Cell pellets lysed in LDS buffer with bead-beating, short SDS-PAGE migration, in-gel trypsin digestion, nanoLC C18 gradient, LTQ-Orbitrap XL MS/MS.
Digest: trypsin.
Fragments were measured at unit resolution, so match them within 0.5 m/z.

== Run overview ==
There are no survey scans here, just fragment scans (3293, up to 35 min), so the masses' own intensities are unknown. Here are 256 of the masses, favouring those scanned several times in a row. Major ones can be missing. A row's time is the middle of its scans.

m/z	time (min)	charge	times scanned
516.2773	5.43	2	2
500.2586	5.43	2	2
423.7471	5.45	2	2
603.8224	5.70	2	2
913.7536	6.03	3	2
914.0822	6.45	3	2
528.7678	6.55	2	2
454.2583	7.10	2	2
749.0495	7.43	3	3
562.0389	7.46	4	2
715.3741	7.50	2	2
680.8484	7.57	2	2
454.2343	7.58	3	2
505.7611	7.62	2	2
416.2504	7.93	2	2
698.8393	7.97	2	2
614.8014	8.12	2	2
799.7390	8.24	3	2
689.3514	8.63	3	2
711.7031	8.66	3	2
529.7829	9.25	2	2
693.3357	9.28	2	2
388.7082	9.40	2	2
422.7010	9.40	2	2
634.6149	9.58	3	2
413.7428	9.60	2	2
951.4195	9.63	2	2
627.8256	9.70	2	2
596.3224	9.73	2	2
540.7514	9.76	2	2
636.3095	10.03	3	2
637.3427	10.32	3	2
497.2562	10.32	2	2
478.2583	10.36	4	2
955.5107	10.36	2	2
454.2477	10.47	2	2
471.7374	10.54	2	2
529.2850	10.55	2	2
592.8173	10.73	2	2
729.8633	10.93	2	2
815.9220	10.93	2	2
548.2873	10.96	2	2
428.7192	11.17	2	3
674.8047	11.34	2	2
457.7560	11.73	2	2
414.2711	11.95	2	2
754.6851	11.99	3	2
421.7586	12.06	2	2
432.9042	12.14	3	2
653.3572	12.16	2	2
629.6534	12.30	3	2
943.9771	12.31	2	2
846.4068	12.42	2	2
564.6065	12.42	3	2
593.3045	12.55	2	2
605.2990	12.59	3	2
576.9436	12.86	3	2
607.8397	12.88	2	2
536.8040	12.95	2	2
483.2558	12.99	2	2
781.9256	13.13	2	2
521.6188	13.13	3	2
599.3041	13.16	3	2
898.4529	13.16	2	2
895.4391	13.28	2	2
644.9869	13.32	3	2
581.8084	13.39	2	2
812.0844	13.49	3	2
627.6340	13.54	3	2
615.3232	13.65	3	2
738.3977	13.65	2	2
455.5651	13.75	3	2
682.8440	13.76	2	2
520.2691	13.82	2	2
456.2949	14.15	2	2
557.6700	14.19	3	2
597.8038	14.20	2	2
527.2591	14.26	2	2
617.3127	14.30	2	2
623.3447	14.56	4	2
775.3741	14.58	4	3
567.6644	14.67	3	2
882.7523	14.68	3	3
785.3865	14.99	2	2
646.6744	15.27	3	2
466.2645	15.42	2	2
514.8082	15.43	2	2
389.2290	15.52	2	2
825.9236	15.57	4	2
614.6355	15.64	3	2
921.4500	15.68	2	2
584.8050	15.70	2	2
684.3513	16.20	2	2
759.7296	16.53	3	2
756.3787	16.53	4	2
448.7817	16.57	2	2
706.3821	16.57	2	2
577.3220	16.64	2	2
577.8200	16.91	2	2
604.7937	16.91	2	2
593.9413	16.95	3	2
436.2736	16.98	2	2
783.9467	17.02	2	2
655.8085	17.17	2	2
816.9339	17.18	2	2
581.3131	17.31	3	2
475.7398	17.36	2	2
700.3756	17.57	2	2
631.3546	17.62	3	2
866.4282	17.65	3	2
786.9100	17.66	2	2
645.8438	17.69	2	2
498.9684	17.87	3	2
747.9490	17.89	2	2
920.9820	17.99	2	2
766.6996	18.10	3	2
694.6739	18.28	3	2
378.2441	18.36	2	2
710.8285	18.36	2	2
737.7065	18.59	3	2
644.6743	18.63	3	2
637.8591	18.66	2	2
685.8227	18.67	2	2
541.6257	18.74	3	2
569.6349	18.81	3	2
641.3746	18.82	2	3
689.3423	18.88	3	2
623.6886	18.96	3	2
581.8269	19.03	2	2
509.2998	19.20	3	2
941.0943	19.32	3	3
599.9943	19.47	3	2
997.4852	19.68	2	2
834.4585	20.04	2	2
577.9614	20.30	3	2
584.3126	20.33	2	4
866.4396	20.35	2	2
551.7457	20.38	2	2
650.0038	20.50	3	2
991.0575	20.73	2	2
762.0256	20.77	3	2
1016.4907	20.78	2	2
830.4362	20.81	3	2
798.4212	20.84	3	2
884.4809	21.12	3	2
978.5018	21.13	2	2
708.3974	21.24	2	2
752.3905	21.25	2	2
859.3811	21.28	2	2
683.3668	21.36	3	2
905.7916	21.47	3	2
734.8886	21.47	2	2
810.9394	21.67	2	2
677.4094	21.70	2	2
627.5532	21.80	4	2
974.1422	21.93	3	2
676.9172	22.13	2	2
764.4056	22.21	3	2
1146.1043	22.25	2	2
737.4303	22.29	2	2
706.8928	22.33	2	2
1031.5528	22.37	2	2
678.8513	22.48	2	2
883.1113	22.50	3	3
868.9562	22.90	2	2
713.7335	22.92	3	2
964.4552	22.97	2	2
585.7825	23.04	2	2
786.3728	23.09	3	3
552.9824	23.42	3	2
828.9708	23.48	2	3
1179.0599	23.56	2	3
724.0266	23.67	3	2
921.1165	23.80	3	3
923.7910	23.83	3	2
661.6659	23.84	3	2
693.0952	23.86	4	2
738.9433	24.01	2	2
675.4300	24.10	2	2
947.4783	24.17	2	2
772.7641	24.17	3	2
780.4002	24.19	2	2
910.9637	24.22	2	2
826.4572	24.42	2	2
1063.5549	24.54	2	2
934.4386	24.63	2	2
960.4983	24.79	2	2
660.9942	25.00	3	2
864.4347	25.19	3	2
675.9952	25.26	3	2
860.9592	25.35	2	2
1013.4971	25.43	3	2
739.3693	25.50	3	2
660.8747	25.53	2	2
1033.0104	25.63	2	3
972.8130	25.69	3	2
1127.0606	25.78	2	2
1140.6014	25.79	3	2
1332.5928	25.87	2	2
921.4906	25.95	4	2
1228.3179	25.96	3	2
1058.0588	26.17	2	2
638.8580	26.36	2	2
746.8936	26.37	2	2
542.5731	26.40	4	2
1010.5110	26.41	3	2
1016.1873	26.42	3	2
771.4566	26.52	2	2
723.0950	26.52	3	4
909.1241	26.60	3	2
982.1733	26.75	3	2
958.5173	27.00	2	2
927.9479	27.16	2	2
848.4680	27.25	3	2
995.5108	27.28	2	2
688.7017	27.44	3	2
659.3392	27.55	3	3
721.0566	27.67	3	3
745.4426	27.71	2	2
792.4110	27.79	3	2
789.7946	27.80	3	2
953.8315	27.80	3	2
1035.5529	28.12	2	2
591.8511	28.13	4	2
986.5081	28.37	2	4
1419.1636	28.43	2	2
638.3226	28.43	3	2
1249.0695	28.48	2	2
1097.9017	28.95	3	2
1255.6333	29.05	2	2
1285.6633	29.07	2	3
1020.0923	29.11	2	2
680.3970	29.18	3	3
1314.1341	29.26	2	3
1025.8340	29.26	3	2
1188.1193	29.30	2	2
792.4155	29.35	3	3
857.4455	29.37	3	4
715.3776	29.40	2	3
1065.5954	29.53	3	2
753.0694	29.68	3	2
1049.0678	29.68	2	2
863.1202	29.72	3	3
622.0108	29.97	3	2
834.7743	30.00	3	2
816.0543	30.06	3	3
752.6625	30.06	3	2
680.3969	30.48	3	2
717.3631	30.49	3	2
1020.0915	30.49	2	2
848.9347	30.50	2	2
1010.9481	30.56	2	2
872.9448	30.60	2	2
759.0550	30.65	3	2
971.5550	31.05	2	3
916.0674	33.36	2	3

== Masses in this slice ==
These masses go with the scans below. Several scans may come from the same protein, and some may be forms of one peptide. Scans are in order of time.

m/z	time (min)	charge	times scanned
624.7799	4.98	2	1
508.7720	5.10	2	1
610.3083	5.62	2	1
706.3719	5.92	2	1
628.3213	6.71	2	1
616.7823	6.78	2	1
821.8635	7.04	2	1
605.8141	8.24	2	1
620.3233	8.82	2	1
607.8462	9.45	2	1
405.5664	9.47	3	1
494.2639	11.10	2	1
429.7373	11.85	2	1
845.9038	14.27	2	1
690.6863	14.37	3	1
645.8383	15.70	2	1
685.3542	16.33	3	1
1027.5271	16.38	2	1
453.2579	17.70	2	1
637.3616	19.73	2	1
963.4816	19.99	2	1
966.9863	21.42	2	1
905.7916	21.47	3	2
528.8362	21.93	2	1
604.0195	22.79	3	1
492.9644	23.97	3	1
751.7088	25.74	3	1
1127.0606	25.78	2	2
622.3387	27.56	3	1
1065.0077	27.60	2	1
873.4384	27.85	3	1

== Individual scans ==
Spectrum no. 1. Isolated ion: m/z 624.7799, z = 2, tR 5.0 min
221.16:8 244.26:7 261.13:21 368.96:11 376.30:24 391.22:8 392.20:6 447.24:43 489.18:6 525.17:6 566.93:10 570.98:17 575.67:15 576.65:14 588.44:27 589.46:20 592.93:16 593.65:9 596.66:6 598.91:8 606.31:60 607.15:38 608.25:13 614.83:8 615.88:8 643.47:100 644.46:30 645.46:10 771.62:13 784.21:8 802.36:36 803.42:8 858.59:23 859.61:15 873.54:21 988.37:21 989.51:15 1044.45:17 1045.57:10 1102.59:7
Marked peaks:
| m/z | ion |
|---|---|
| 261.13 | y(2)+ +NK |
| 376.30 | y(3)+ +D |
| 447.24 | y(4)+ +A |
| 643.47 | y(6)+ +PV |
| 771.62 | y(7)+ +Q |
| 858.59 | y(8)+ +S |
| 1044.45 | y(10)+ +GE |
| 596.66 | y(11)++ +M(ox) |
| 391.22 | b(4)+ |
| 606.31 | b(6)+ +SQ |
| 802.36 | b(8)+ +PV |
| 873.54 | b(9)+ +A |
| 988.37 | b(10)+ +D |
| 1102.59 | b(11)+ +N |
| 588.44 | b(6)-H2O+ |
| 615.88 | prec-H2O++ |
| 644.46 | y(6)+ isotope |
| 803.42 | b(8)+ isotope |
| 859.61 | y(8)+ isotope |
| 989.51 | b(10)+ isotope |
| 1045.57 | y(10)+ isotope |
Candidates, best first:
* GM(ox)GESQPVADNK (confident)

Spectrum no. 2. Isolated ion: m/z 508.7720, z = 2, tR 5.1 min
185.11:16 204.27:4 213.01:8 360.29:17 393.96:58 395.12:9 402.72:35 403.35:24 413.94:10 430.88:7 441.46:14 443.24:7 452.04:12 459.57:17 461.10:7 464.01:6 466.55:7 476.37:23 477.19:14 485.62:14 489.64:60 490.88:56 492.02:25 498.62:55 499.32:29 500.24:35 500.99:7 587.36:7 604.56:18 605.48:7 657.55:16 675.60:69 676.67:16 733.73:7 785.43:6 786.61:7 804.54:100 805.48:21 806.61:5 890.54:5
Marked peaks:
| m/z | ion |
|---|---|
| 360.29 | y(3)+ +KGR |
| 489.64 | y(4)+ +E |
| 604.56 | y(5)+ +D |
| 675.60 | y(6)+ +A |
| 804.54 | y(7)+ +E |
| 402.72 | y(7)++ |
| 459.57 | y(8)++ +L |
| 657.55 | b(6)+ |
| 785.43 | b(7)+ +K |
| 587.36 | y(5)-NH3+ |
| 786.61 | y(7)-H2O+ |
| 500.24 | prec-H2O++ |
| 605.48 | y(5)+ isotope |
| 676.67 | y(6)+ isotope |
| 805.48 | y(7)+ isotope |
Candidates, best first:
* VLEADEKGR (confident)

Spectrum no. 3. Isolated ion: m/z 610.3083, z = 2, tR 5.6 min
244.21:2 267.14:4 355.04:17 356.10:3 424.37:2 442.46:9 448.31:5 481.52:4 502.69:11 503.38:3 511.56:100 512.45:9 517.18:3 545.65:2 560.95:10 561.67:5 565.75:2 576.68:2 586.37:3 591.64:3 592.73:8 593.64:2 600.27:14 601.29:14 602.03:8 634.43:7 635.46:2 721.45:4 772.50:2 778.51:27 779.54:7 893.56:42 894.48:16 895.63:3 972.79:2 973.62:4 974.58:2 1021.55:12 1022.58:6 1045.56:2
Marked peaks:
| m/z | ion |
|---|---|
| 448.31 | y(3)+ +C(cam)IR |
| 634.43 | y(5)+ +GE |
| 721.45 | y(6)+ +S |
| 778.51 | y(7)+ +G |
| 893.56 | y(8)+ +D |
| 1021.55 | y(9)+ +K |
| 511.56 | y(9)++ |
| 560.95 | y(10)++ +V |
| 442.46 | b(4)+ |
| 586.37 | b(6)+ +GS |
| 772.50 | b(8)+ +GE |
| 1045.56 | b(10)+ +C(cam)I |
| 424.37 | b(4)-H2O+ |
| 481.52 | b(5)-H2O+ |
| 601.29 | prec-H2O++ |
| 635.46 | y(5)+ isotope |
| 779.54 | y(7)+ isotope |
| 894.48 | y(8)+ isotope |
| 1022.58 | y(9)+ isotope |
Candidates, best first:
* VVKDGSGEC(cam)IR (confident)

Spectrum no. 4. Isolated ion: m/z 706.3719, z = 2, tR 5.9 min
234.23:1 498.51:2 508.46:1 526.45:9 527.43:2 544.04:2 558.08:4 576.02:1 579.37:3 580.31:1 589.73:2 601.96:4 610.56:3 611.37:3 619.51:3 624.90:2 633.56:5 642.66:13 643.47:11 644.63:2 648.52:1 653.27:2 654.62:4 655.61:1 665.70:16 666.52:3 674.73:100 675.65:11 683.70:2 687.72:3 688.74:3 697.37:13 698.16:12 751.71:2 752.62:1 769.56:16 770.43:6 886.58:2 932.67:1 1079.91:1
Marked peaks:
| m/z | ion |
|---|---|
| 234.23 | y(2)+ +SK |
| 643.47 | y(5)+ +YM(ox)V |
| 886.58 | y(7)+ +KD |
| 526.45 | b(5)+ |
| 654.62 | b(6)+ +K |
| 769.56 | b(7)+ +D |
| 932.67 | b(8)+ +Y |
| 633.56 | b(11)++ +M(ox)VS |
| 619.51 | y(11)-H2O++ |
| 508.46 | b(5)-H2O+ |
| 498.51 | a(5)+ |
| 697.37 | prec-H2O++ |
| 527.43 | b(5)+ isotope |
| 644.63 | y(5)+ isotope |
| 655.61 | b(6)+ isotope |
| 770.43 | b(7)+ isotope |
Candidates, best first:
* RAQAVKDYM(ox)VSK (probable)

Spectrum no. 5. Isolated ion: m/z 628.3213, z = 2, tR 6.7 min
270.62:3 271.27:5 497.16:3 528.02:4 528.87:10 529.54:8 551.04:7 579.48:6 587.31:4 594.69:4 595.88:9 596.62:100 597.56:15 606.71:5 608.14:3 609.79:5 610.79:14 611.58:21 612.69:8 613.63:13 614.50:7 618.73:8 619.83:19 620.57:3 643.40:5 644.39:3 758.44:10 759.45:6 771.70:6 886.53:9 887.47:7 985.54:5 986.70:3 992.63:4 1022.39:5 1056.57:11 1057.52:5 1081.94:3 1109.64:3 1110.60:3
Marked peaks:
| m/z | ion |
|---|---|
| 643.40 | y(5)+ |
| 758.44 | y(6)+ +D |
| 886.53 | y(7)+ +K |
| 985.54 | y(8)+ +V |
| 1056.57 | y(9)+ +A |
| 528.87 | y(9)++ |
| 271.27 | b(3)+ +AQA |
| 1109.64 | b(10)+ |
| 986.70 | y(8)+ isotope |
| 1057.52 | y(9)+ isotope |
Candidates, best first:
* AQAVKDYM(ox)VSK (probable)

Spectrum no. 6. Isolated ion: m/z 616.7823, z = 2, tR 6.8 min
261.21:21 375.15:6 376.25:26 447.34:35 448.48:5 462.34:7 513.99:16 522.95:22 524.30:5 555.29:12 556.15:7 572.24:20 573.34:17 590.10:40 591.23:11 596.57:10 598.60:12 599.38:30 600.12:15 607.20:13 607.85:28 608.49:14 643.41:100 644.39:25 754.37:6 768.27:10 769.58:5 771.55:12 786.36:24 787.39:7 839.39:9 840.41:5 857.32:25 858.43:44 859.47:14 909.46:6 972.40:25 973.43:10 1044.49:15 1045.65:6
Compared with scan 1, this peptide measures about 16.00 Da lighter. Recurring here: that scan's y(2)+, y(3)+, y(4)+, y(6)+, y(7)+, y(8)+ and y(10)+. Moved by the same mass: that scan's b(4)+ to 375.15, b(6)+ to 590.10, b(8)+ to 786.36, b(9)+ to 857.32, b(10)+ to 972.40.
Marked peaks:
| m/z | ion |
|---|---|
| 261.21 | y(2)+ +NK |
| 376.25 | y(3)+ +D |
| 447.34 | y(4)+ +A |
| 643.41 | y(6)+ +PV |
| 771.55 | y(7)+ +Q |
| 858.43 | y(8)+ +S |
| 1044.49 | y(10)+ +GE |
| 522.95 | y(10)++ |
| 375.15 | b(4)+ |
| 462.34 | b(5)+ +S |
| 590.10 | b(6)+ +Q |
| 786.36 | b(8)+ +PV |
| 857.32 | b(9)+ +A |
| 972.40 | b(10)+ +D |
| 754.37 | y(7)-NH3+ |
| 513.99 | y(10)-H2O++ |
| 572.24 | b(6)-H2O+ |
| 768.27 | b(8)-H2O+ |
| 769.58 | b(8)-NH3+ |
| 839.39 | b(9)-H2O+ |
| 607.85 | prec-H2O++ |
| 448.48 | y(4)+ isotope |
| 591.23 | b(6)+ isotope |
| 644.39 | y(6)+ isotope |
| 787.39 | b(8)+ isotope |
| 859.47 | y(8)+ isotope |
| 973.43 | b(10)+ isotope |
| 1045.65 | y(10)+ isotope |
Candidates, best first:
* GMGESQPVADNK (confident)

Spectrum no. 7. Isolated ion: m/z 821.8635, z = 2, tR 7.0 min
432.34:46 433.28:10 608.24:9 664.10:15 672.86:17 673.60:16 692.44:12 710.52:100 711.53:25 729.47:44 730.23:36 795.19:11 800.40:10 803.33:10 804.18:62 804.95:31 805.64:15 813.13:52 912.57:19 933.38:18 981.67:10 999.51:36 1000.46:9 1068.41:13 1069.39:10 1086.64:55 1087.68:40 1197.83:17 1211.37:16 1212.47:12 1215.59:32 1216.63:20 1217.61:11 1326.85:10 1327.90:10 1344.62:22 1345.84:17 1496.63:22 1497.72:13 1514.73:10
Marked peaks:
| m/z | ion |
|---|---|
| 432.34 | y(3)+ +REK |
| 710.52 | y(5)+ +YD |
| 912.57 | y(7)+ +SD |
| 999.51 | y(8)+ +S |
| 1086.64 | y(9)+ +S |
| 1215.59 | y(10)+ +E |
| 608.24 | y(10)++ |
| 1344.62 | y(11)+ +E |
| 672.86 | y(11)++ |
| 729.47 | y(12)++ +I |
| 933.38 | b(9)+ |
| 1211.37 | b(11)+ +YD |
| 1496.63 | b(13)+ +RE |
| 692.44 | y(5)-H2O+ |
| 800.40 | b(8)-H2O+ |
| 813.13 | prec-H2O++ |
| 433.28 | y(3)+ isotope |
| 711.53 | y(5)+ isotope |
| 1000.46 | y(8)+ isotope |
| 1087.68 | y(9)+ isotope |
| 1212.47 | b(11)+ isotope |
| 1216.63 | y(10)+ isotope |
| 1497.72 | b(13)+ isotope |
Candidates, best first:
* GQIEESSSDYDREK (confident)

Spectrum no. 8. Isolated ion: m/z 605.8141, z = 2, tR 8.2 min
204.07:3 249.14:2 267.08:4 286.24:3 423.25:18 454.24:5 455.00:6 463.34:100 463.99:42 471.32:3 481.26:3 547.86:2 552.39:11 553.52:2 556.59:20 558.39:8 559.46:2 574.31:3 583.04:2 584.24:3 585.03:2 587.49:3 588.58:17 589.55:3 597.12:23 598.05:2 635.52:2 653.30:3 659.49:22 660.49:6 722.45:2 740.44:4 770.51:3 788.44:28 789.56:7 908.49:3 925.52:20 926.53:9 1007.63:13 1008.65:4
Marked peaks:
| m/z | ion |
|---|---|
| 204.07 | y(2)+ +GK |
| 471.32 | y(5)+ +PAV |
| 558.39 | y(6)+ +S |
| 659.49 | y(7)+ +T |
| 788.44 | y(8)+ +E |
| 925.52 | y(9)+ +H |
| 463.34 | y(9)++ |
| 556.59 | y(10)++ +W |
| 423.25 | b(3)+ +VWH |
| 552.39 | b(4)+ +E |
| 653.30 | b(5)+ +T |
| 740.44 | b(6)+ +S |
| 1007.63 | b(9)+ +PAV |
| 770.51 | y(8)-H2O+ |
| 722.45 | b(6)-H2O+ |
| 597.12 | prec-H2O++ |
| 553.52 | b(4)+ isotope |
| 559.46 | y(6)+ isotope |
| 660.49 | y(7)+ isotope |
| 789.56 | y(8)+ isotope |
| 926.53 | y(9)+ isotope |
| 1008.65 | b(9)+ isotope |
Candidates, best first:
* VWHETSPAVGK (confident)

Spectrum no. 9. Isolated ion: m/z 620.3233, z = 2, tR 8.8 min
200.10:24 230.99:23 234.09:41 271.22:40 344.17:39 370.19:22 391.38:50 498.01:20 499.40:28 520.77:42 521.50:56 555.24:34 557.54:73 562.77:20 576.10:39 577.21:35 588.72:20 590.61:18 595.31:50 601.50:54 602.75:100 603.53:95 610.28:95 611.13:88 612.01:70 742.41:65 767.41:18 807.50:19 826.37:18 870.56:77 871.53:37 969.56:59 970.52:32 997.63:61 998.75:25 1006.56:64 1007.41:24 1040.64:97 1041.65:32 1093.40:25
Relative to scan 5, this peptide measures about 16.00 Da lighter. The peaks in common include scan 5's b(3)+. Moved by the same mass, divided by the ion's charge: that scan's y(6)+ to 742.41, y(7)+ to 870.56, y(8)+ to 969.56, y(9)+ to 1040.64, y(9)++ to 520.77.
Marked peaks:
| m/z | ion |
|---|---|
| 234.09 | y(2)+ +SK |
| 742.41 | y(6)+ |
| 870.56 | y(7)+ +K |
| 969.56 | y(8)+ +V |
| 1040.64 | y(9)+ +A |
| 520.77 | y(9)++ |
| 200.10 | b(2)+ +AQ |
| 271.22 | b(3)+ +A |
| 370.19 | b(4)+ +V |
| 1006.56 | b(9)+ |
| 871.53 | y(7)+ isotope |
| 970.52 | y(8)+ isotope |
| 1007.41 | b(9)+ isotope |
| 1041.65 | y(9)+ isotope |
Candidates, best first:
* AQAVKDYMVSK (probable)

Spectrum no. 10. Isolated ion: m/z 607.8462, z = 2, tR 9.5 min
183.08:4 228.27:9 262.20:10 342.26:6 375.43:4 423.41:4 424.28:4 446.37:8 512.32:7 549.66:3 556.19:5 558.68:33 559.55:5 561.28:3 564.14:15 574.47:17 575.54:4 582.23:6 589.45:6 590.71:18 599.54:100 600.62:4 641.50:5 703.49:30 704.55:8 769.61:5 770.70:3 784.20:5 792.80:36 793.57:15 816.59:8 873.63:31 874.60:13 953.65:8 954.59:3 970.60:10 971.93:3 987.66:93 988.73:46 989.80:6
Marked peaks:
| m/z | ion |
|---|---|
| 262.20 | y(2)+ +SR |
| 375.43 | y(3)+ +I |
| 446.37 | y(4)+ +A |
| 574.47 | y(5)+ +Q |
| 703.49 | y(6)+ +E |
| 816.59 | y(7)+ +L |
| 873.63 | y(8)+ +G |
| 987.66 | y(9)+ +N |
| 558.68 | y(10)++ +K |
| 228.27 | b(2)+ +VK |
| 342.26 | b(3)+ +N |
| 512.32 | b(5)+ +GL |
| 641.50 | b(6)+ +E |
| 769.61 | b(7)+ +Q |
| 953.65 | b(9)+ +AI |
| 970.60 | y(9)-NH3+ |
| 575.54 | y(5)+ isotope |
| 704.55 | y(6)+ isotope |
| 874.60 | y(8)+ isotope |
| 954.59 | b(9)+ isotope |
| 988.73 | y(9)+ isotope |
Candidates, best first:
* VKNGLEQAISR (confident)

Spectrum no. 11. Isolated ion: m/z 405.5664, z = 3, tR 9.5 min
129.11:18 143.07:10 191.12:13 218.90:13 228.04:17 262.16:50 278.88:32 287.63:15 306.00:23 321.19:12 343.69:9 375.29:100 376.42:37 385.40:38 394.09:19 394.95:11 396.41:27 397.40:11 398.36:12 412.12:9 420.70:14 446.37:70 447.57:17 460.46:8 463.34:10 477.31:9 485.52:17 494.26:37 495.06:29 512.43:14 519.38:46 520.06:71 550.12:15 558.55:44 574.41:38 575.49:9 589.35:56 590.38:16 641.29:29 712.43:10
The same neutral mass as scan 10, at another charge and at about the same time. Shared peaks include that scan's b(2)+, b(5)+, b(6)+, y(2)+, y(3)+, y(4)+, y(5)+ and y(10)++.
Marked peaks:
| m/z | ion |
|---|---|
| 262.16 | y(2)+ +SR |
| 375.29 | y(3)+ +I |
| 446.37 | y(4)+ +A |
| 574.41 | y(5)+ +Q |
| 287.63 | y(5)++ |
| 494.26 | y(9)++ |
| 558.55 | y(10)++ +K |
| 228.04 | b(2)+ +VK |
| 512.43 | b(5)+ +NGL |
| 641.29 | b(6)+ +E |
| 321.19 | b(6)++ |
| 385.40 | b(7)++ +Q |
| 420.70 | b(8)++ +A |
| 477.31 | b(9)++ +I |
| 376.42 | y(3)+ isotope |
| 575.49 | y(5)+ isotope |
Candidates, best first:
* VKNGLEQAISR (confident)

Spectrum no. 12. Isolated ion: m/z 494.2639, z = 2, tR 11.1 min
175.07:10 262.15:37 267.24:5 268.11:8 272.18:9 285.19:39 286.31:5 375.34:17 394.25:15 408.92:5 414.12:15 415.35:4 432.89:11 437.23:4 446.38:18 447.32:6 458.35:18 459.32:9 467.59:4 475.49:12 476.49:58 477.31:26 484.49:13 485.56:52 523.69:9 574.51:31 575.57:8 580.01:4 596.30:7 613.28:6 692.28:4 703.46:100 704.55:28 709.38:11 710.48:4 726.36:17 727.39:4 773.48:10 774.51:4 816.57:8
Relative to scan 11, the neutral mass is about 227.16 Da lighter. Shared peaks include scan 11's y(2)+, y(3)+, y(4)+ and y(5)+. Moved by the same mass: scan 11's b(5)+ to 285.19 (b(3)+ here), b(6)+ to 414.12 (b(4)+ here).
Marked peaks:
| m/z | ion |
|---|---|
| 175.07 | y(1)+ +R |
| 262.15 | y(2)+ +S |
| 375.34 | y(3)+ +I |
| 446.38 | y(4)+ +A |
| 574.51 | y(5)+ +Q |
| 703.46 | y(6)+ +E |
| 816.57 | y(7)+ +L |
| 408.92 | y(7)++ |
| 437.23 | y(8)++ +G |
| 285.19 | b(3)+ +NGL |
| 414.12 | b(4)+ +E |
| 613.28 | b(6)+ +QA |
| 726.36 | b(7)+ +I |
| 267.24 | b(3)-H2O+ |
| 268.11 | b(3)-NH3+ |
| 596.30 | b(6)-NH3+ |
| 709.38 | b(7)-NH3+ |
| 485.56 | prec-H2O++ |
| 447.32 | y(4)+ isotope |
| 575.57 | y(5)+ isotope |
| 704.55 | y(6)+ isotope |
| 710.48 | b(7)-NH3+ isotope |
| 727.39 | b(7)+ isotope |
Candidates, best first:
* NGLEQAISR (confident)

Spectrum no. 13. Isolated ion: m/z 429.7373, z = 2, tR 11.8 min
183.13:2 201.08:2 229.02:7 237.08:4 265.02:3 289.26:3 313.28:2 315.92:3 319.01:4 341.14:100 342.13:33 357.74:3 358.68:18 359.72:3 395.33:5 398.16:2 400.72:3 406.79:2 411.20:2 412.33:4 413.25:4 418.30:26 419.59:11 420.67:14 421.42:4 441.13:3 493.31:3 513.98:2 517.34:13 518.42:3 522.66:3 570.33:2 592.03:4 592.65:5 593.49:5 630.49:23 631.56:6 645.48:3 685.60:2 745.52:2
Marked peaks: none made
Candidates, best first: unassigned

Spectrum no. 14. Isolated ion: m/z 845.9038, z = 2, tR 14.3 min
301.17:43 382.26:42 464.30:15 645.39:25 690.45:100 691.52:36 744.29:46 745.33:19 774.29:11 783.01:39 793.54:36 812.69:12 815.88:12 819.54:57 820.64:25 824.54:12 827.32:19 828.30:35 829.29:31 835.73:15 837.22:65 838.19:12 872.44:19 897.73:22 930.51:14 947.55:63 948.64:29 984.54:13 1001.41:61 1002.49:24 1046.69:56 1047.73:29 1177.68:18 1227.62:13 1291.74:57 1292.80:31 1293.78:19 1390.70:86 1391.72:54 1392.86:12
Marked peaks:
| m/z | ion |
|---|---|
| 464.30 | y(4)+ |
| 690.45 | y(6)+ +PE |
| 819.54 | y(7)+ +E |
| 947.55 | y(8)+ +Q |
| 1046.69 | y(9)+ +V |
| 1177.68 | y(10)+ +M |
| 1291.74 | y(11)+ +N |
| 1390.70 | y(12)+ +V |
| 301.17 | b(2)+ +HY |
| 645.39 | b(5)+ +VNM |
| 744.29 | b(6)+ +V |
| 872.44 | b(7)+ +Q |
| 1001.41 | b(8)+ +E |
| 1227.62 | b(10)+ +PE |
| 930.51 | y(8)-NH3+ |
| 382.26 | b(3)-H2O+ |
| 984.54 | b(8)-NH3+ |
| 837.22 | prec-H2O++ |
| 691.52 | y(6)+ isotope |
| 745.33 | b(6)+ isotope |
| 820.64 | y(7)+ isotope |
| 948.64 | y(8)+ isotope |
| 1002.49 | b(8)+ isotope |
| 1047.73 | y(9)+ isotope |
| 1292.80 | y(11)+ isotope |
| 1391.72 | y(12)+ isotope |
Candidates, best first:
* HYVNMVQEPEFAAR (confident)

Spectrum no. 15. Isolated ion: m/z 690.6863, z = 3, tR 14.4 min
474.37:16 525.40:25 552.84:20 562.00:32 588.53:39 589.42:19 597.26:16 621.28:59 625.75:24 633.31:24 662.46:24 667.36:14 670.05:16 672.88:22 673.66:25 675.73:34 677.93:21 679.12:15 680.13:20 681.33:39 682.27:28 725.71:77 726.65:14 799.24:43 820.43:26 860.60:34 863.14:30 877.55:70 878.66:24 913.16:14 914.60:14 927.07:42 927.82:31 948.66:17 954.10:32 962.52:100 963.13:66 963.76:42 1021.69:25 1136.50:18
Marked peaks:
| m/z | ion |
|---|---|
| 474.37 | y(4)+ |
| 621.28 | y(5)+ +M(ox) |
| 820.43 | y(7)+ +QA |
| 877.55 | y(8)+ +G |
| 948.66 | y(9)+ +A |
| 525.40 | y(10)++ +T |
| 633.31 | b(6)+ |
| 1021.69 | b(10)+ |
| 562.00 | b(11)++ +T |
| 597.26 | b(12)++ +A |
| 625.75 | b(13)++ +G |
| 725.71 | b(15)++ +QA |
| 799.24 | b(16)++ +M(ox) |
| 863.14 | b(17)++ +Q |
| 927.07 | b(18)++ +Q |
| 962.52 | b(19)++ +A |
| 552.84 | b(11)-H2O++ |
| 588.53 | b(12)-H2O++ |
| 878.66 | y(8)+ isotope |
Candidates, best first:
* KGYVNAFGAITAGQAM(ox)QQAK (confident)

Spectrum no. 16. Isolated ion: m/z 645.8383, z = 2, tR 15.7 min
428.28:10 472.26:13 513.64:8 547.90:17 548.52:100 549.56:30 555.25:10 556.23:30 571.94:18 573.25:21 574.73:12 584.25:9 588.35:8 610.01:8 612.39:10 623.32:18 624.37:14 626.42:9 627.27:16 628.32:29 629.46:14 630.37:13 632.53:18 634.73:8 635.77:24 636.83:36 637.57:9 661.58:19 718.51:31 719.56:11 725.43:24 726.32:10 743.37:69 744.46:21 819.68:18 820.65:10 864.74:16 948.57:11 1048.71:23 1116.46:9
Marked peaks:
| m/z | ion |
|---|---|
| 548.52 | y(4)+ |
| 661.58 | y(5)+ +L |
| 718.51 | y(6)+ +G |
| 819.68 | y(7)+ +T |
| 948.57 | y(8)+ +E |
| 472.26 | b(5)+ |
| 573.25 | b(6)+ +T |
| 743.37 | b(8)+ +GL |
| 1116.46 | b(11)+ +PLY |
| 555.25 | b(6)-H2O+ |
| 612.39 | b(7)-H2O+ |
| 725.43 | b(8)-H2O+ |
| 636.83 | prec-H2O++ |
| 549.56 | y(4)+ isotope |
| 719.56 | y(6)+ isotope |
| 726.32 | b(8)-H2O+ isotope |
| 744.46 | b(8)+ isotope |
| 820.65 | y(7)+ isotope |
Candidates, best first:
* AAAEETGLPLYR (confident)

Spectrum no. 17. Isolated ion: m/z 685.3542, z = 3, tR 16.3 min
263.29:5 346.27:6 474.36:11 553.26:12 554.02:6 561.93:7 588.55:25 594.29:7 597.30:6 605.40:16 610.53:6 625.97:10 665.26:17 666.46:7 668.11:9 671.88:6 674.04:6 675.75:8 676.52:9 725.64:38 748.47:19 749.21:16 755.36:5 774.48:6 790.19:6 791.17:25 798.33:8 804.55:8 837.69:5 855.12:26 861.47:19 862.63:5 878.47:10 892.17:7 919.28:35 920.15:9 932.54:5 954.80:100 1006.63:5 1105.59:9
Relative to scan 15, this peptide measures about 16.00 Da lighter. Shared peaks include scan 15's b(11)++, b(12)++, b(13)++, b(15)++ and y(4)+. Shifted by that mass, divided by the ion's charge: scan 15's b(16)++ to 791.17, b(17)++ to 855.12, b(18)++ to 919.28, b(19)++ to 954.80, y(5)+ to 605.40.
Marked peaks:
| m/z | ion |
|---|---|
| 346.27 | y(3)+ +QAK |
| 474.36 | y(4)+ +Q |
| 605.40 | y(5)+ +M |
| 676.52 | y(6)+ +A |
| 804.55 | y(7)+ +Q |
| 861.47 | y(8)+ +G |
| 932.54 | y(9)+ +A |
| 561.93 | b(11)++ |
| 597.30 | b(12)++ +A |
| 625.97 | b(13)++ +G |
| 725.64 | b(15)++ +QA |
| 791.17 | b(16)++ +M |
| 855.12 | b(17)++ +Q |
| 919.28 | b(18)++ +Q |
| 954.80 | b(19)++ +A |
| 588.55 | b(12)-H2O++ |
| 862.63 | y(8)+ isotope |
Candidates, best first:
* KGYVNAFGAITAGQAMQQAK (confident)

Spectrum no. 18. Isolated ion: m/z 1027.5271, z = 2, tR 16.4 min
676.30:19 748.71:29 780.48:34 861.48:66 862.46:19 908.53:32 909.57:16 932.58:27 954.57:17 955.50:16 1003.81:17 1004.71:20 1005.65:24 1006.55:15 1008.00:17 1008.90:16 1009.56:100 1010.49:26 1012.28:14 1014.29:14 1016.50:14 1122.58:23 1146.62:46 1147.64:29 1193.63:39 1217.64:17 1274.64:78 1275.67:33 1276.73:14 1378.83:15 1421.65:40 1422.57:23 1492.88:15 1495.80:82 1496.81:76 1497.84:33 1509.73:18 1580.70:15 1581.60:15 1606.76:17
Same neutral mass as scan 17, at another charge and at about the same time. The peaks in common include scan 17's y(6)+, y(8)+ and y(9)+.
Marked peaks:
| m/z | ion |
|---|---|
| 676.30 | y(6)+ |
| 861.48 | y(8)+ +GQ |
| 932.58 | y(9)+ +A |
| 1146.62 | y(11)+ +IT |
| 1217.64 | y(12)+ +A |
| 1274.64 | y(13)+ +G |
| 1421.65 | y(14)+ +F |
| 1492.88 | y(15)+ +A |
| 1606.76 | y(16)+ +N |
| 780.48 | b(7)+ |
| 908.53 | b(9)+ +GA |
| 1122.58 | b(11)+ +IT |
| 1193.63 | b(12)+ +A |
| 1378.83 | b(14)+ +GQ |
| 1580.70 | b(16)+ +AM |
| 1016.50 | y(10)-NH3+ |
| 954.57 | b(19)++ or y(19)-H2O++ |
| 862.46 | y(8)+ isotope |
| 909.57 | b(9)+ isotope |
| 1147.64 | y(11)+ isotope |
| 1275.67 | y(13)+ isotope |
| 1422.57 | y(14)+ isotope |
| 1581.60 | b(16)+ isotope |
Candidates, best first:
* KGYVNAFGAITAGQAMQQAK (confident)

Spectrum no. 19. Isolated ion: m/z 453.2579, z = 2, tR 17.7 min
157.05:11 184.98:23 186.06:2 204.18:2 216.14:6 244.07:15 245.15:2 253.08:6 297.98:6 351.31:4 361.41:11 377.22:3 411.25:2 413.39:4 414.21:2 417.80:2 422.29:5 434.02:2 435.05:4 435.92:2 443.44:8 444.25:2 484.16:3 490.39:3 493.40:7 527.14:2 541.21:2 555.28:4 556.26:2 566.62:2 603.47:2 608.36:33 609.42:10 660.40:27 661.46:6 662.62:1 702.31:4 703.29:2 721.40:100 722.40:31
Marked peaks:
| m/z | ion |
|---|---|
| 204.18 | y(2)+ +GK |
| 351.31 | y(3)+ +F |
| 422.29 | y(4)+ +A |
| 493.40 | y(5)+ +A |
| 608.36 | y(6)+ +D |
| 721.40 | y(7)+ +I |
| 361.41 | y(7)++ |
| 417.80 | y(8)++ +L |
| 184.98 | b(2)+ +AL |
| 413.39 | b(4)+ +ID |
| 484.16 | b(5)+ +A |
| 555.28 | b(6)+ +A |
| 702.31 | b(7)+ +F |
| 157.05 | a(2)+ |
| 609.42 | y(6)+ isotope |
| 722.40 | y(7)+ isotope |
Candidates, best first:
* ALIDAAFGK (likely)
* ALLDAAFGK (unlikely)

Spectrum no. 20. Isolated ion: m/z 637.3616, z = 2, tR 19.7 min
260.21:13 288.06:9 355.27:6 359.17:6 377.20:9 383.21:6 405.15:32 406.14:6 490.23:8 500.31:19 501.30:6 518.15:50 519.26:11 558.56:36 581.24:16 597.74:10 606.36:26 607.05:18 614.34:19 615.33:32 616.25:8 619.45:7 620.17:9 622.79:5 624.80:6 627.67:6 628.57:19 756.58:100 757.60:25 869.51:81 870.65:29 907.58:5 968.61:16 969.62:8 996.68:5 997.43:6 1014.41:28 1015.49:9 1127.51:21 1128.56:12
Marked peaks:
| m/z | ion |
|---|---|
| 260.21 | y(2)+ +IK |
| 359.17 | y(3)+ +V |
| 756.58 | y(7)+ |
| 869.51 | y(8)+ +I |
| 968.61 | y(9)+ +V |
| 558.56 | y(10)++ +F |
| 405.15 | b(4)+ |
| 518.15 | b(5)+ +I |
| 1014.41 | b(10)+ |
| 1127.51 | b(11)+ +I |
| 288.06 | b(3)-H2O+ |
| 500.31 | b(5)-H2O+ |
| 615.33 | b(6)-H2O+ |
| 996.68 | b(10)-H2O+ |
| 997.43 | b(10)-NH3+ |
| 377.20 | a(4)+ |
| 490.23 | a(5)+ |
| 628.57 | prec-H2O++ |
| 406.14 | b(4)+ isotope |
| 501.30 | b(5)-H2O+ isotope |
| 519.26 | b(5)+ isotope |
| 616.25 | b(6)-H2O+ isotope |
| 757.60 | y(7)+ isotope |
| 870.65 | y(8)+ isotope |
| 969.62 | y(9)+ isotope |
| 1015.49 | b(10)+ isotope |
| 1128.56 | b(11)+ isotope |
Candidates, best first:
* GTFVIDPQGVIK (confident)

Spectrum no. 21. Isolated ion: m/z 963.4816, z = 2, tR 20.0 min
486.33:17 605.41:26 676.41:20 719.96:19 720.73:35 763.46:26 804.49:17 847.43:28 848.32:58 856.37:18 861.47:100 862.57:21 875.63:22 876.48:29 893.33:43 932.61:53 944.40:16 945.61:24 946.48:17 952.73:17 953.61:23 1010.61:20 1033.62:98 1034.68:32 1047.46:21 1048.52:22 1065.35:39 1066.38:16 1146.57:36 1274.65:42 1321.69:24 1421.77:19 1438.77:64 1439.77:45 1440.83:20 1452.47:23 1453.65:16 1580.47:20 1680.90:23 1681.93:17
Against scan 18, the neutral mass is about 128.09 Da lighter. Shared peaks include scan 18's y(6)+, y(8)+, y(9)+, y(11)+, y(13)+ and y(14)+. Moved by the same mass: that scan's b(12)+ to 1065.35 (b(11)+ here), b(16)+ to 1452.47 (b(15)+ here).
Marked peaks:
| m/z | ion |
|---|---|
| 605.41 | y(5)+ |
| 676.41 | y(6)+ +A |
| 804.49 | y(7)+ +Q |
| 861.47 | y(8)+ +G |
| 932.61 | y(9)+ +A |
| 1033.62 | y(10)+ +T |
| 1146.57 | y(11)+ +I |
| 1274.65 | y(13)+ +GA |
| 1421.77 | y(14)+ +F |
| 893.33 | b(9)+ |
| 1065.35 | b(11)+ +TA |
| 1321.69 | b(14)+ +GQA |
| 1452.47 | b(15)+ +M |
| 763.46 | b(8)-NH3+ |
| 875.63 | b(9)-H2O+ |
| 876.48 | b(9)-NH3+ |
| 1047.46 | b(11)-H2O+ |
| 1048.52 | b(11)-NH3+ |
| 1680.90 | a(17)+ |
| 862.57 | y(8)+ isotope |
| 1034.68 | y(10)+ isotope |
| 1066.38 | b(11)+ isotope |
| 1453.65 | b(15)+ isotope |
Candidates, best first:
* GYVNAFGAITAGQAMQQAK (confident)

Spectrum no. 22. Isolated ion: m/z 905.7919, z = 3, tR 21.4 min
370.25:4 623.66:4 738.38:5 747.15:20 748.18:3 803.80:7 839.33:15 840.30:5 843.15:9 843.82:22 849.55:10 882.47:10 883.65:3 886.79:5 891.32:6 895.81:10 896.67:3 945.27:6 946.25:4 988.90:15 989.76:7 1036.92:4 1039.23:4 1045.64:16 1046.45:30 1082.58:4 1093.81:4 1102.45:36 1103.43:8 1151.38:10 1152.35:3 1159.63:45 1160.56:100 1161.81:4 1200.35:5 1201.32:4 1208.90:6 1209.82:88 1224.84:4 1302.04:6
Marked peaks:
| m/z | ion |
|---|---|
| 738.38 | y(6)+ |
| 882.47 | y(8)+ +GS |
| 747.15 | y(14)++ |
| 839.33 | y(16)++ +AI |
| 895.81 | y(17)++ +I |
| 945.27 | y(18)++ +V |
| 988.90 | y(19)++ +S |
| 1045.64 | y(20)++ +N |
| 1102.45 | y(21)++ +L |
| 1159.63 | y(22)++ +D |
| 849.55 | y(24)+++ +QV |
| 1151.38 | y(22)-NH3++ |
| 843.15 | y(24)-H2O+++ |
| 883.65 | y(8)+ isotope |
Candidates, best first:
* LGQVDLNSVIAIGHTDSIGSDAYNQK (confident)

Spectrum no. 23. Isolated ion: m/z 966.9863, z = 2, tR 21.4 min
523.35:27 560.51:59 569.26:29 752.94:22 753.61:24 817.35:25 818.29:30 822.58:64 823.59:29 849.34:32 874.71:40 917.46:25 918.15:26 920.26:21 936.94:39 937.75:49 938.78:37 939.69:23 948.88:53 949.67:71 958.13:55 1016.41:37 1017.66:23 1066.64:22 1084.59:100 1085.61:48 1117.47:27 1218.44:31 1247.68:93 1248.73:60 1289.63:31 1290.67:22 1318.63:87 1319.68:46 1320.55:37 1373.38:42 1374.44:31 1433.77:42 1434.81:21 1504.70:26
Marked peaks:
| m/z | ion |
|---|---|
| 560.51 | y(5)+ |
| 822.58 | y(7)+ +FD |
| 937.75 | y(8)+ +D |
| 1084.59 | y(9)+ +F |
| 1247.68 | y(10)+ +Y |
| 1318.63 | y(11)+ +A |
| 1433.77 | y(12)+ +D |
| 1504.70 | y(13)+ +A |
| 752.94 | y(13)++ |
| 817.35 | y(14)++ +E |
| 917.46 | y(16)++ +SL |
| 849.34 | b(8)+ |
| 1066.64 | y(9)-H2O+ |
| 958.13 | prec-H2O++ |
| 823.59 | y(7)+ isotope |
| 938.78 | y(8)+ isotope |
| 1085.61 | y(9)+ isotope |
| 1248.73 | y(10)+ isotope |
| 1319.68 | y(11)+ isotope |
| 1434.81 | y(12)+ isotope |
Candidates, best first:
* VSLEADAYFDFDKATLK (confident)

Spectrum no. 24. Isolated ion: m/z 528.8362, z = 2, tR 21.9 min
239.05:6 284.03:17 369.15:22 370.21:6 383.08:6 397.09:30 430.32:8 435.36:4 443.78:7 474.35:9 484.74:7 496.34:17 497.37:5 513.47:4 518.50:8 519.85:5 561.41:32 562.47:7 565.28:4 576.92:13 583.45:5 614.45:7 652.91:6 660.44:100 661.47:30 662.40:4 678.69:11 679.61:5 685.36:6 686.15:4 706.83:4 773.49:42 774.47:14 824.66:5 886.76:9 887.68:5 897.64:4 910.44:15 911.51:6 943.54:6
Marked peaks:
| m/z | ion |
|---|---|
| 474.35 | y(4)+ |
| 561.41 | y(5)+ +S |
| 660.44 | y(6)+ +V |
| 773.49 | y(7)+ +I |
| 886.76 | y(8)+ +L |
| 443.78 | y(8)++ |
| 943.54 | y(9)+ +G |
| 284.03 | b(3)+ +LGL |
| 397.09 | b(4)+ +I |
| 496.34 | b(5)+ +V |
| 583.45 | b(6)+ +S |
| 910.44 | b(9)+ +DLV |
| 565.28 | b(6)-H2O+ |
| 369.15 | a(4)+ |
| 519.85 | prec-H2O++ |
| 497.37 | b(5)+ isotope |
| 562.47 | y(5)+ isotope |
| 661.47 | y(6)+ isotope |
| 774.47 | y(7)+ isotope |
| 887.68 | y(8)+ isotope |
| 911.51 | b(9)+ isotope |
Candidates, best first:
* LGLIVSDLVK (confident)

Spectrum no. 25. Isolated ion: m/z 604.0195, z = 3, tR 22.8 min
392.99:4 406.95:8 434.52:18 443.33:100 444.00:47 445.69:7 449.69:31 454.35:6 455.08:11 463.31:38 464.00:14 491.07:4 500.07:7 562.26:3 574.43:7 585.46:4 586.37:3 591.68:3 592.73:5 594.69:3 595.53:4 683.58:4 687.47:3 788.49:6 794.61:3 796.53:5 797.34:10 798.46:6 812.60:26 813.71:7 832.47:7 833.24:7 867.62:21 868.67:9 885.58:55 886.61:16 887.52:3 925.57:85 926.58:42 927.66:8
Marked peaks:
| m/z | ion |
|---|---|
| 574.43 | y(5)+ |
| 687.47 | y(6)+ +L |
| 788.49 | y(7)+ +T |
| 885.58 | y(8)+ +P |
| 443.33 | y(8)++ |
| 812.60 | b(7)+ |
| 925.57 | b(8)+ +L |
| 463.31 | b(8)++ |
| 797.34 | b(14)++ |
| 832.47 | b(15)++ +A |
| 867.62 | y(8)-H2O+ |
| 434.52 | y(8)-H2O++ |
| 794.61 | b(7)-H2O+ |
| 813.71 | b(7)+ isotope |
| 868.67 | y(8)-H2O+ isotope |
| 886.61 | y(8)+ isotope |
| 926.58 | b(8)+ isotope |
Candidates, best first:
* ISNIRDLLPTLEQVAK (confident)

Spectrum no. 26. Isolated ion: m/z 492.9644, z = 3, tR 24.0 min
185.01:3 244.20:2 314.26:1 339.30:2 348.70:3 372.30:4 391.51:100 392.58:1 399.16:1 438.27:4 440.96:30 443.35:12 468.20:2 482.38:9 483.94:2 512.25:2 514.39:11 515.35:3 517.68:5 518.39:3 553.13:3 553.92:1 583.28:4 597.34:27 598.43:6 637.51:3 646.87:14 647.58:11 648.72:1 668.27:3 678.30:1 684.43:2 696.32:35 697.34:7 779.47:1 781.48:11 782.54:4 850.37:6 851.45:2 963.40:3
Marked peaks:
| m/z | ion |
|---|---|
| 438.27 | y(3)+ +YKK |
| 781.48 | y(6)+ +TEL |
| 391.51 | y(6)++ |
| 583.28 | b(5)+ |
| 696.32 | b(6)+ +I |
| 348.70 | b(6)++ |
| 697.34 | b(6)+ isotope |
| 782.54 | y(6)+ isotope |
Candidates, best first:
* LRLAEITELYKK (unlikely)

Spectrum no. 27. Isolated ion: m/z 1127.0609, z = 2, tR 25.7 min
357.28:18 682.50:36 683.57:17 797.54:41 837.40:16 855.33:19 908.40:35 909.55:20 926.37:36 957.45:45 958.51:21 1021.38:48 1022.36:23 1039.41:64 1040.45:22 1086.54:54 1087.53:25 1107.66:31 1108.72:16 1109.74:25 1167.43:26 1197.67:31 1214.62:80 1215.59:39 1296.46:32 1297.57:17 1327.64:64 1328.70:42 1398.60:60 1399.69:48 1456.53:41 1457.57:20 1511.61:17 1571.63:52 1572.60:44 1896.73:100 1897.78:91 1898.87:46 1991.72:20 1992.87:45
Marked peaks:
| m/z | ion |
|---|---|
| 357.28 | y(3)+ +IPK |
| 682.50 | y(6)+ +PDL |
| 797.54 | y(7)+ +D |
| 957.45 | y(8)+ +C(cam) |
| 1086.54 | y(9)+ +E |
| 1214.62 | y(10)+ +Q |
| 1327.64 | y(11)+ +I |
| 1398.60 | y(12)+ +A |
| 1511.61 | y(13)+ +L |
| 855.33 | b(8)+ |
| 926.37 | b(9)+ +A |
| 1039.41 | b(10)+ +I |
| 1167.43 | b(11)+ +Q |
| 1296.46 | b(12)+ +E |
| 1456.53 | b(13)+ +C(cam) |
| 1571.63 | b(14)+ +D |
| 1896.73 | b(17)+ +PDL |
| 837.40 | b(8)-H2O+ |
| 908.40 | b(9)-H2O+ |
| 1021.38 | b(10)-H2O+ |
| 1991.72 | b(18)-H2O+ |
| 1992.87 | b(18)-NH3+ |
| 683.57 | y(6)+ isotope |
| 909.55 | b(9)-H2O+ isotope |
| 958.51 | y(8)+ isotope |
| 1022.36 | b(10)-H2O+ isotope |
| 1040.45 | b(10)+ isotope |
| 1087.53 | y(9)+ isotope |
| 1215.59 | y(10)+ isotope |
| 1297.57 | b(12)+ isotope |
| 1328.70 | y(11)+ isotope |
| 1399.69 | y(12)+ isotope |
| 1457.57 | b(13)+ isotope |
| 1572.60 | b(14)+ isotope |
| 1897.78 | b(17)+ isotope |
Candidates, best first:
* TSYFTAALAIQEC(cam)DPDLIPK (probable)

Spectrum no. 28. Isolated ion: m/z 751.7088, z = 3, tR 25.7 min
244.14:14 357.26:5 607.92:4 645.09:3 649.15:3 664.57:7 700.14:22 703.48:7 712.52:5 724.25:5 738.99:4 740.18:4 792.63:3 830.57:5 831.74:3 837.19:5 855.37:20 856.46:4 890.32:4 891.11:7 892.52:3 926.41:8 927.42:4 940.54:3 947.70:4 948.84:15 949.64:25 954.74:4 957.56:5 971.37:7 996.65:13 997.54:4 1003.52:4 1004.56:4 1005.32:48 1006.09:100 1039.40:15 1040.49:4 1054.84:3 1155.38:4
Same neutral mass as scan 27, at another charge and at about the same time. Recurring here: that scan's b(8)+, b(9)+, b(10)+, y(3)+ and y(8)+.
Marked peaks:
| m/z | ion |
|---|---|
| 244.14 | y(2)+ +PK |
| 357.26 | y(3)+ +I |
| 957.56 | y(8)+ |
| 607.92 | y(10)++ +QE |
| 700.14 | y(12)++ +AI |
| 855.37 | b(8)+ |
| 926.41 | b(9)+ +A |
| 1039.40 | b(10)+ +I |
| 892.52 | b(16)++ |
| 948.84 | b(17)++ +L |
| 1005.32 | b(18)++ +I |
| 724.25 | b(7)-H2O+ |
| 996.65 | b(18)-H2O++ |
| 856.46 | b(8)+ isotope |
| 927.42 | b(9)+ isotope |
| 1040.49 | b(10)+ isotope |
Candidates, best first:
* TSYFTAALAIQEC(cam)DPDLIPK (probable)

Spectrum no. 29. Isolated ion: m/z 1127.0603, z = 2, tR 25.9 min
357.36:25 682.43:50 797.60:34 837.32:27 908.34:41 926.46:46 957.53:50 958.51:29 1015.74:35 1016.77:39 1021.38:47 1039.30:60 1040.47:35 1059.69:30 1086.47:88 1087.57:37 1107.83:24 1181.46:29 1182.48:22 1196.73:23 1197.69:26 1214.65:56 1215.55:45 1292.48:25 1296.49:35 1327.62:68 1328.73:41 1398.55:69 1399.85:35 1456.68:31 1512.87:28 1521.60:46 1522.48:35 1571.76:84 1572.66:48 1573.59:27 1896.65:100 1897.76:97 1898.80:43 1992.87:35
Same precursor as scan 27 and at about the same time. Recurring here: that scan's y(3)+, y(6)+, y(7)+, y(8)+, y(9)+, y(10)+, y(11)+ and y(12)+.
Marked peaks:
| m/z | ion |
|---|---|
| 357.36 | y(3)+ +IPK |
| 682.43 | y(6)+ +PDL |
| 797.60 | y(7)+ +D |
| 957.53 | y(8)+ +C(cam) |
| 1086.47 | y(9)+ +E |
| 1214.65 | y(10)+ +Q |
| 1327.62 | y(11)+ +I |
| 1398.55 | y(12)+ +A |
| 926.46 | b(9)+ |
| 1039.30 | b(10)+ +I |
| 1296.49 | b(12)+ +QE |
| 1456.68 | b(13)+ +C(cam) |
| 1571.76 | b(14)+ +D |
| 1896.65 | b(17)+ +PDL |
| 1197.69 | y(10)-NH3+ |
| 837.32 | b(8)-H2O+ |
| 908.34 | b(9)-H2O+ |
| 958.51 | y(8)+ isotope |
| 1040.47 | b(10)+ isotope |
| 1087.57 | y(9)+ isotope |
| 1215.55 | y(10)+ isotope |
| 1328.73 | y(11)+ isotope |
| 1572.66 | b(14)+ isotope |
| 1897.76 | b(17)+ isotope |
Candidates, best first:
* TSYFTAALAIQEC(cam)DPDLIPK (probable)

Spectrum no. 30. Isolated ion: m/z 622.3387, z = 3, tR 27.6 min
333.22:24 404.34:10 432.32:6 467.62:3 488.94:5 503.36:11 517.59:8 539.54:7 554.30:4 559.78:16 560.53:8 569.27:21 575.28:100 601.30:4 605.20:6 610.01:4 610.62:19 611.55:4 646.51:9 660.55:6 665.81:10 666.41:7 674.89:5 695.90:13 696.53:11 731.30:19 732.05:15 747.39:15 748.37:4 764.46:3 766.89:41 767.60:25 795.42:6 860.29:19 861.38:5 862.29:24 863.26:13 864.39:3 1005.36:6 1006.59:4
Marked peaks:
| m/z | ion |
|---|---|
| 333.22 | y(3)+ +GEK |
| 404.34 | y(4)+ +A |
| 646.51 | y(6)+ +EL |
| 747.39 | y(7)+ +T |
| 862.29 | y(17)++ |
| 554.30 | b(6)+ |
| 764.46 | b(8)+ +PL |
| 432.32 | b(9)++ +V |
| 1005.36 | b(11)+ +AA |
| 503.36 | b(11)++ |
| 559.78 | b(12)++ +I |
| 610.62 | b(13)++ +T |
| 674.89 | b(14)++ +E |
| 731.30 | b(15)++ +L |
| 766.89 | b(16)++ +A |
| 795.42 | b(17)++ +G |
| 665.81 | b(14)-H2O++ |
| 860.29 | b(18)++ or y(8)+ |
| 748.37 | y(7)+ isotope |
Candidates, best first:
* AAPANEPLVAAITELAGEK (confident)

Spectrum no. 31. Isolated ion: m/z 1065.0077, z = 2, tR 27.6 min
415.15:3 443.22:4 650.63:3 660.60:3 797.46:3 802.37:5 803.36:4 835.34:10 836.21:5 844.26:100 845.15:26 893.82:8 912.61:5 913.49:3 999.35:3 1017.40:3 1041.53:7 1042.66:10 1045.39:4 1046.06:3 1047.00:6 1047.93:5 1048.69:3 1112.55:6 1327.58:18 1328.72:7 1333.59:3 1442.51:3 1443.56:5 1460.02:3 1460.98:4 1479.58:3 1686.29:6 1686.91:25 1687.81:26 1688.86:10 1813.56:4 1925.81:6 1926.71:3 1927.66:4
Marked peaks:
| m/z | ion |
|---|---|
| 797.46 | y(7)+ |
| 912.61 | y(8)+ +D |
| 1041.53 | y(9)+ +E |
| 1112.55 | y(10)+ +A |
| 1327.58 | y(13)+ +GGT |
| 1686.91 | y(16)+ +PFD |
| 844.26 | y(16)++ |
| 893.82 | y(17)++ +V |
| 443.22 | b(4)+ |
| 802.37 | b(7)+ +PFD |
| 1017.40 | b(10)+ +GGT |
| 1479.58 | b(14)+ |
| 1925.81 | b(18)+ |
| 999.35 | b(10)-H2O+ |
| 415.15 | a(4)+ |
| 835.34 | y(16)-H2O++ or y(16)-NH3++ |
| 913.49 | y(8)+ isotope |
| 1328.72 | y(13)+ isotope |
| 1687.81 | y(16)+ isotope |
| 1926.71 | b(18)+ isotope |
Candidates, best first:
* IDDVPFDGGTAEDFSFVIGK (confident)

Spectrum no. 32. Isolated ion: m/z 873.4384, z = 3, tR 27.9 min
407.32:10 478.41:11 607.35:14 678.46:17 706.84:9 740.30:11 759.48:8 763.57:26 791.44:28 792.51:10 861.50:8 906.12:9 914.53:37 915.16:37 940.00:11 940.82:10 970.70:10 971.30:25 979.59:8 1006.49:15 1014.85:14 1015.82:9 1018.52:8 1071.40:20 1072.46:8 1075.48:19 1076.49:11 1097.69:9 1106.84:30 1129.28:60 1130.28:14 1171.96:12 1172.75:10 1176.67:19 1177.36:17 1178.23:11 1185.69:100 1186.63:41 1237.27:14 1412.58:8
Marked peaks:
| m/z | ion |
|---|---|
| 407.32 | y(3)+ +MEK |
| 478.41 | y(4)+ +A |
| 607.35 | y(5)+ +E |
| 678.46 | y(6)+ +A |
| 791.44 | y(7)+ +I |
| 1018.52 | y(9)+ +NI |
| 1075.48 | y(10)+ +G |
| 940.00 | y(18)++ |
| 740.30 | b(8)+ |
| 914.53 | b(19)++ |
| 971.30 | b(20)++ +I |
| 1006.49 | b(21)++ +A |
| 1071.40 | b(22)++ +E |
| 1106.84 | b(23)++ +A |
| 1412.58 | b(15)-H2O+ |
| 706.84 | b(15)-H2O++ |
| 763.57 | b(16)-H2O++ |
| 1097.69 | b(23)-H2O++ |
| 792.51 | y(7)+ isotope |
| 1076.49 | y(10)+ isotope |
Candidates, best first:
* AIAQVGSISANSDESIGNIIAEAMEK (probable)

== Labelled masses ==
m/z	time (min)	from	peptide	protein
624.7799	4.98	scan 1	GM(ox)GESQPVADNK	OmpA family protein (A0AA86J006)
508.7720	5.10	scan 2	VLEADEKGR	pnp
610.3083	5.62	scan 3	VVKDGSGEC(cam)IR	OmpA family protein (A0AA86J006)
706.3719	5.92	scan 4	RAQAVKDYM(ox)VSK	OmpA family protein (A0AA86J006)
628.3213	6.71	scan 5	AQAVKDYM(ox)VSK	OmpA family protein (A0AA86J006)
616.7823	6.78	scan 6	GMGESQPVADNK	OmpA family protein (A0AA86J006)
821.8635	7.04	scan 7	GQIEESSSDYDREK	groL
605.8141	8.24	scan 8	VWHETSPAVGK	ahpC
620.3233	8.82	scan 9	AQAVKDYMVSK	OmpA family protein (A0AA86J006)
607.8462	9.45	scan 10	VKNGLEQAISR	aceA
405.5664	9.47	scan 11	VKNGLEQAISR	aceA
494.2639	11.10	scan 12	NGLEQAISR	aceA
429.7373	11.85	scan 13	no label	-
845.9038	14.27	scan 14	HYVNMVQEPEFAAR	aceA
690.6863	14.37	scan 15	KGYVNAFGAITAGQAM(ox)QQAK	aceA
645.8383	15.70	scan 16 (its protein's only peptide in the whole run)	AAAEETGLPLYR	eno (rests on one peptide)
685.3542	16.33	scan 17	KGYVNAFGAITAGQAMQQAK	aceA
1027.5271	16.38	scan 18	KGYVNAFGAITAGQAMQQAK	aceA
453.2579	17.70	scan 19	ALIDAAFGK (I or L uncertain)	a variant or close relative of 2-oxoglutarate dehydrogenase E1 component (A0A1C0XJW1)
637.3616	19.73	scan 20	GTFVIDPQGVIK	ahpC
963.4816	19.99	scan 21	GYVNAFGAITAGQAMQQAK	aceA
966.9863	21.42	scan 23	VSLEADAYFDFDKATLK	OmpA family protein (A0AA86J006)
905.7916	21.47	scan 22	LGQVDLNSVIAIGHTDSIGSDAYNQK	OmpA family protein (A0AA86J006)
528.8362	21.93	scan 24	LGLIVSDLVK	tig
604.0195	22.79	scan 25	ISNIRDLLPTLEQVAK	groL
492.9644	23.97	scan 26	LRLAEITELYKK (only a guess)	-
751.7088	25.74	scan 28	TSYFTAALAIQEC(cam)DPDLIPK	OmpA family protein (A0AA86J006)
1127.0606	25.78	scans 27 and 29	TSYFTAALAIQEC(cam)DPDLIPK	OmpA family protein (A0AA86J006)
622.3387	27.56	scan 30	AAPANEPLVAAITELAGEK	pnp
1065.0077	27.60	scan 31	IDDVPFDGGTAEDFSFVIGK	tig
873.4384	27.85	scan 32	AIAQVGSISANSDESIGNIIAEAMEK	groL

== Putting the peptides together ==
- Scans 1, 3, 4, 5, 6, 9, 22, 23, 27, 28 and 29: 7 peptides of OmpA family protein (RGQ30_08290, A0AA86J006, Limnobacter thiooxidans). These scans cover residues 45-75, 103-119, 133-158, 163-174 and 185-196 of its 219 residues.
- Scans 2 and 30: 2 peptides of Polyribonucleotide nucleotidyltransferase (pnp, A0AA86J2D5, Limnobacter thiooxidans). These scans cover residues 235-253 and 681-689 of its 714 residues.
- Scans 7, 25 and 32: 3 peptides of Chaperonin GroEL (groL, A0AA86JIT6, Limnobacter thiooxidans). These scans cover residues 143-168, 227-242 and 351-364 of its 548 residues.
- Scans 8 and 20: 2 peptides of Alkyl hydroperoxide reductase C (ahpC, A0A1C0XPY9, Ralstonia pickettii). These scans cover residues 81-91 and 121-132 of its 187 residues.
- Scans 10, 11, 12, 14, 15, 17, 18 and 21: 5 peptides of Isocitrate lyase (aceA, A0AA86JEN7, Limnobacter thiooxidans). These scans cover residues 64-83, 268-278 and 380-393 of its 438 residues.
- Scans 24 and 31: 2 peptides of Trigger factor (tig, A0AA86J150, Limnobacter thiooxidans). These scans cover residues 176-195 and 354-363 of its 438 residues.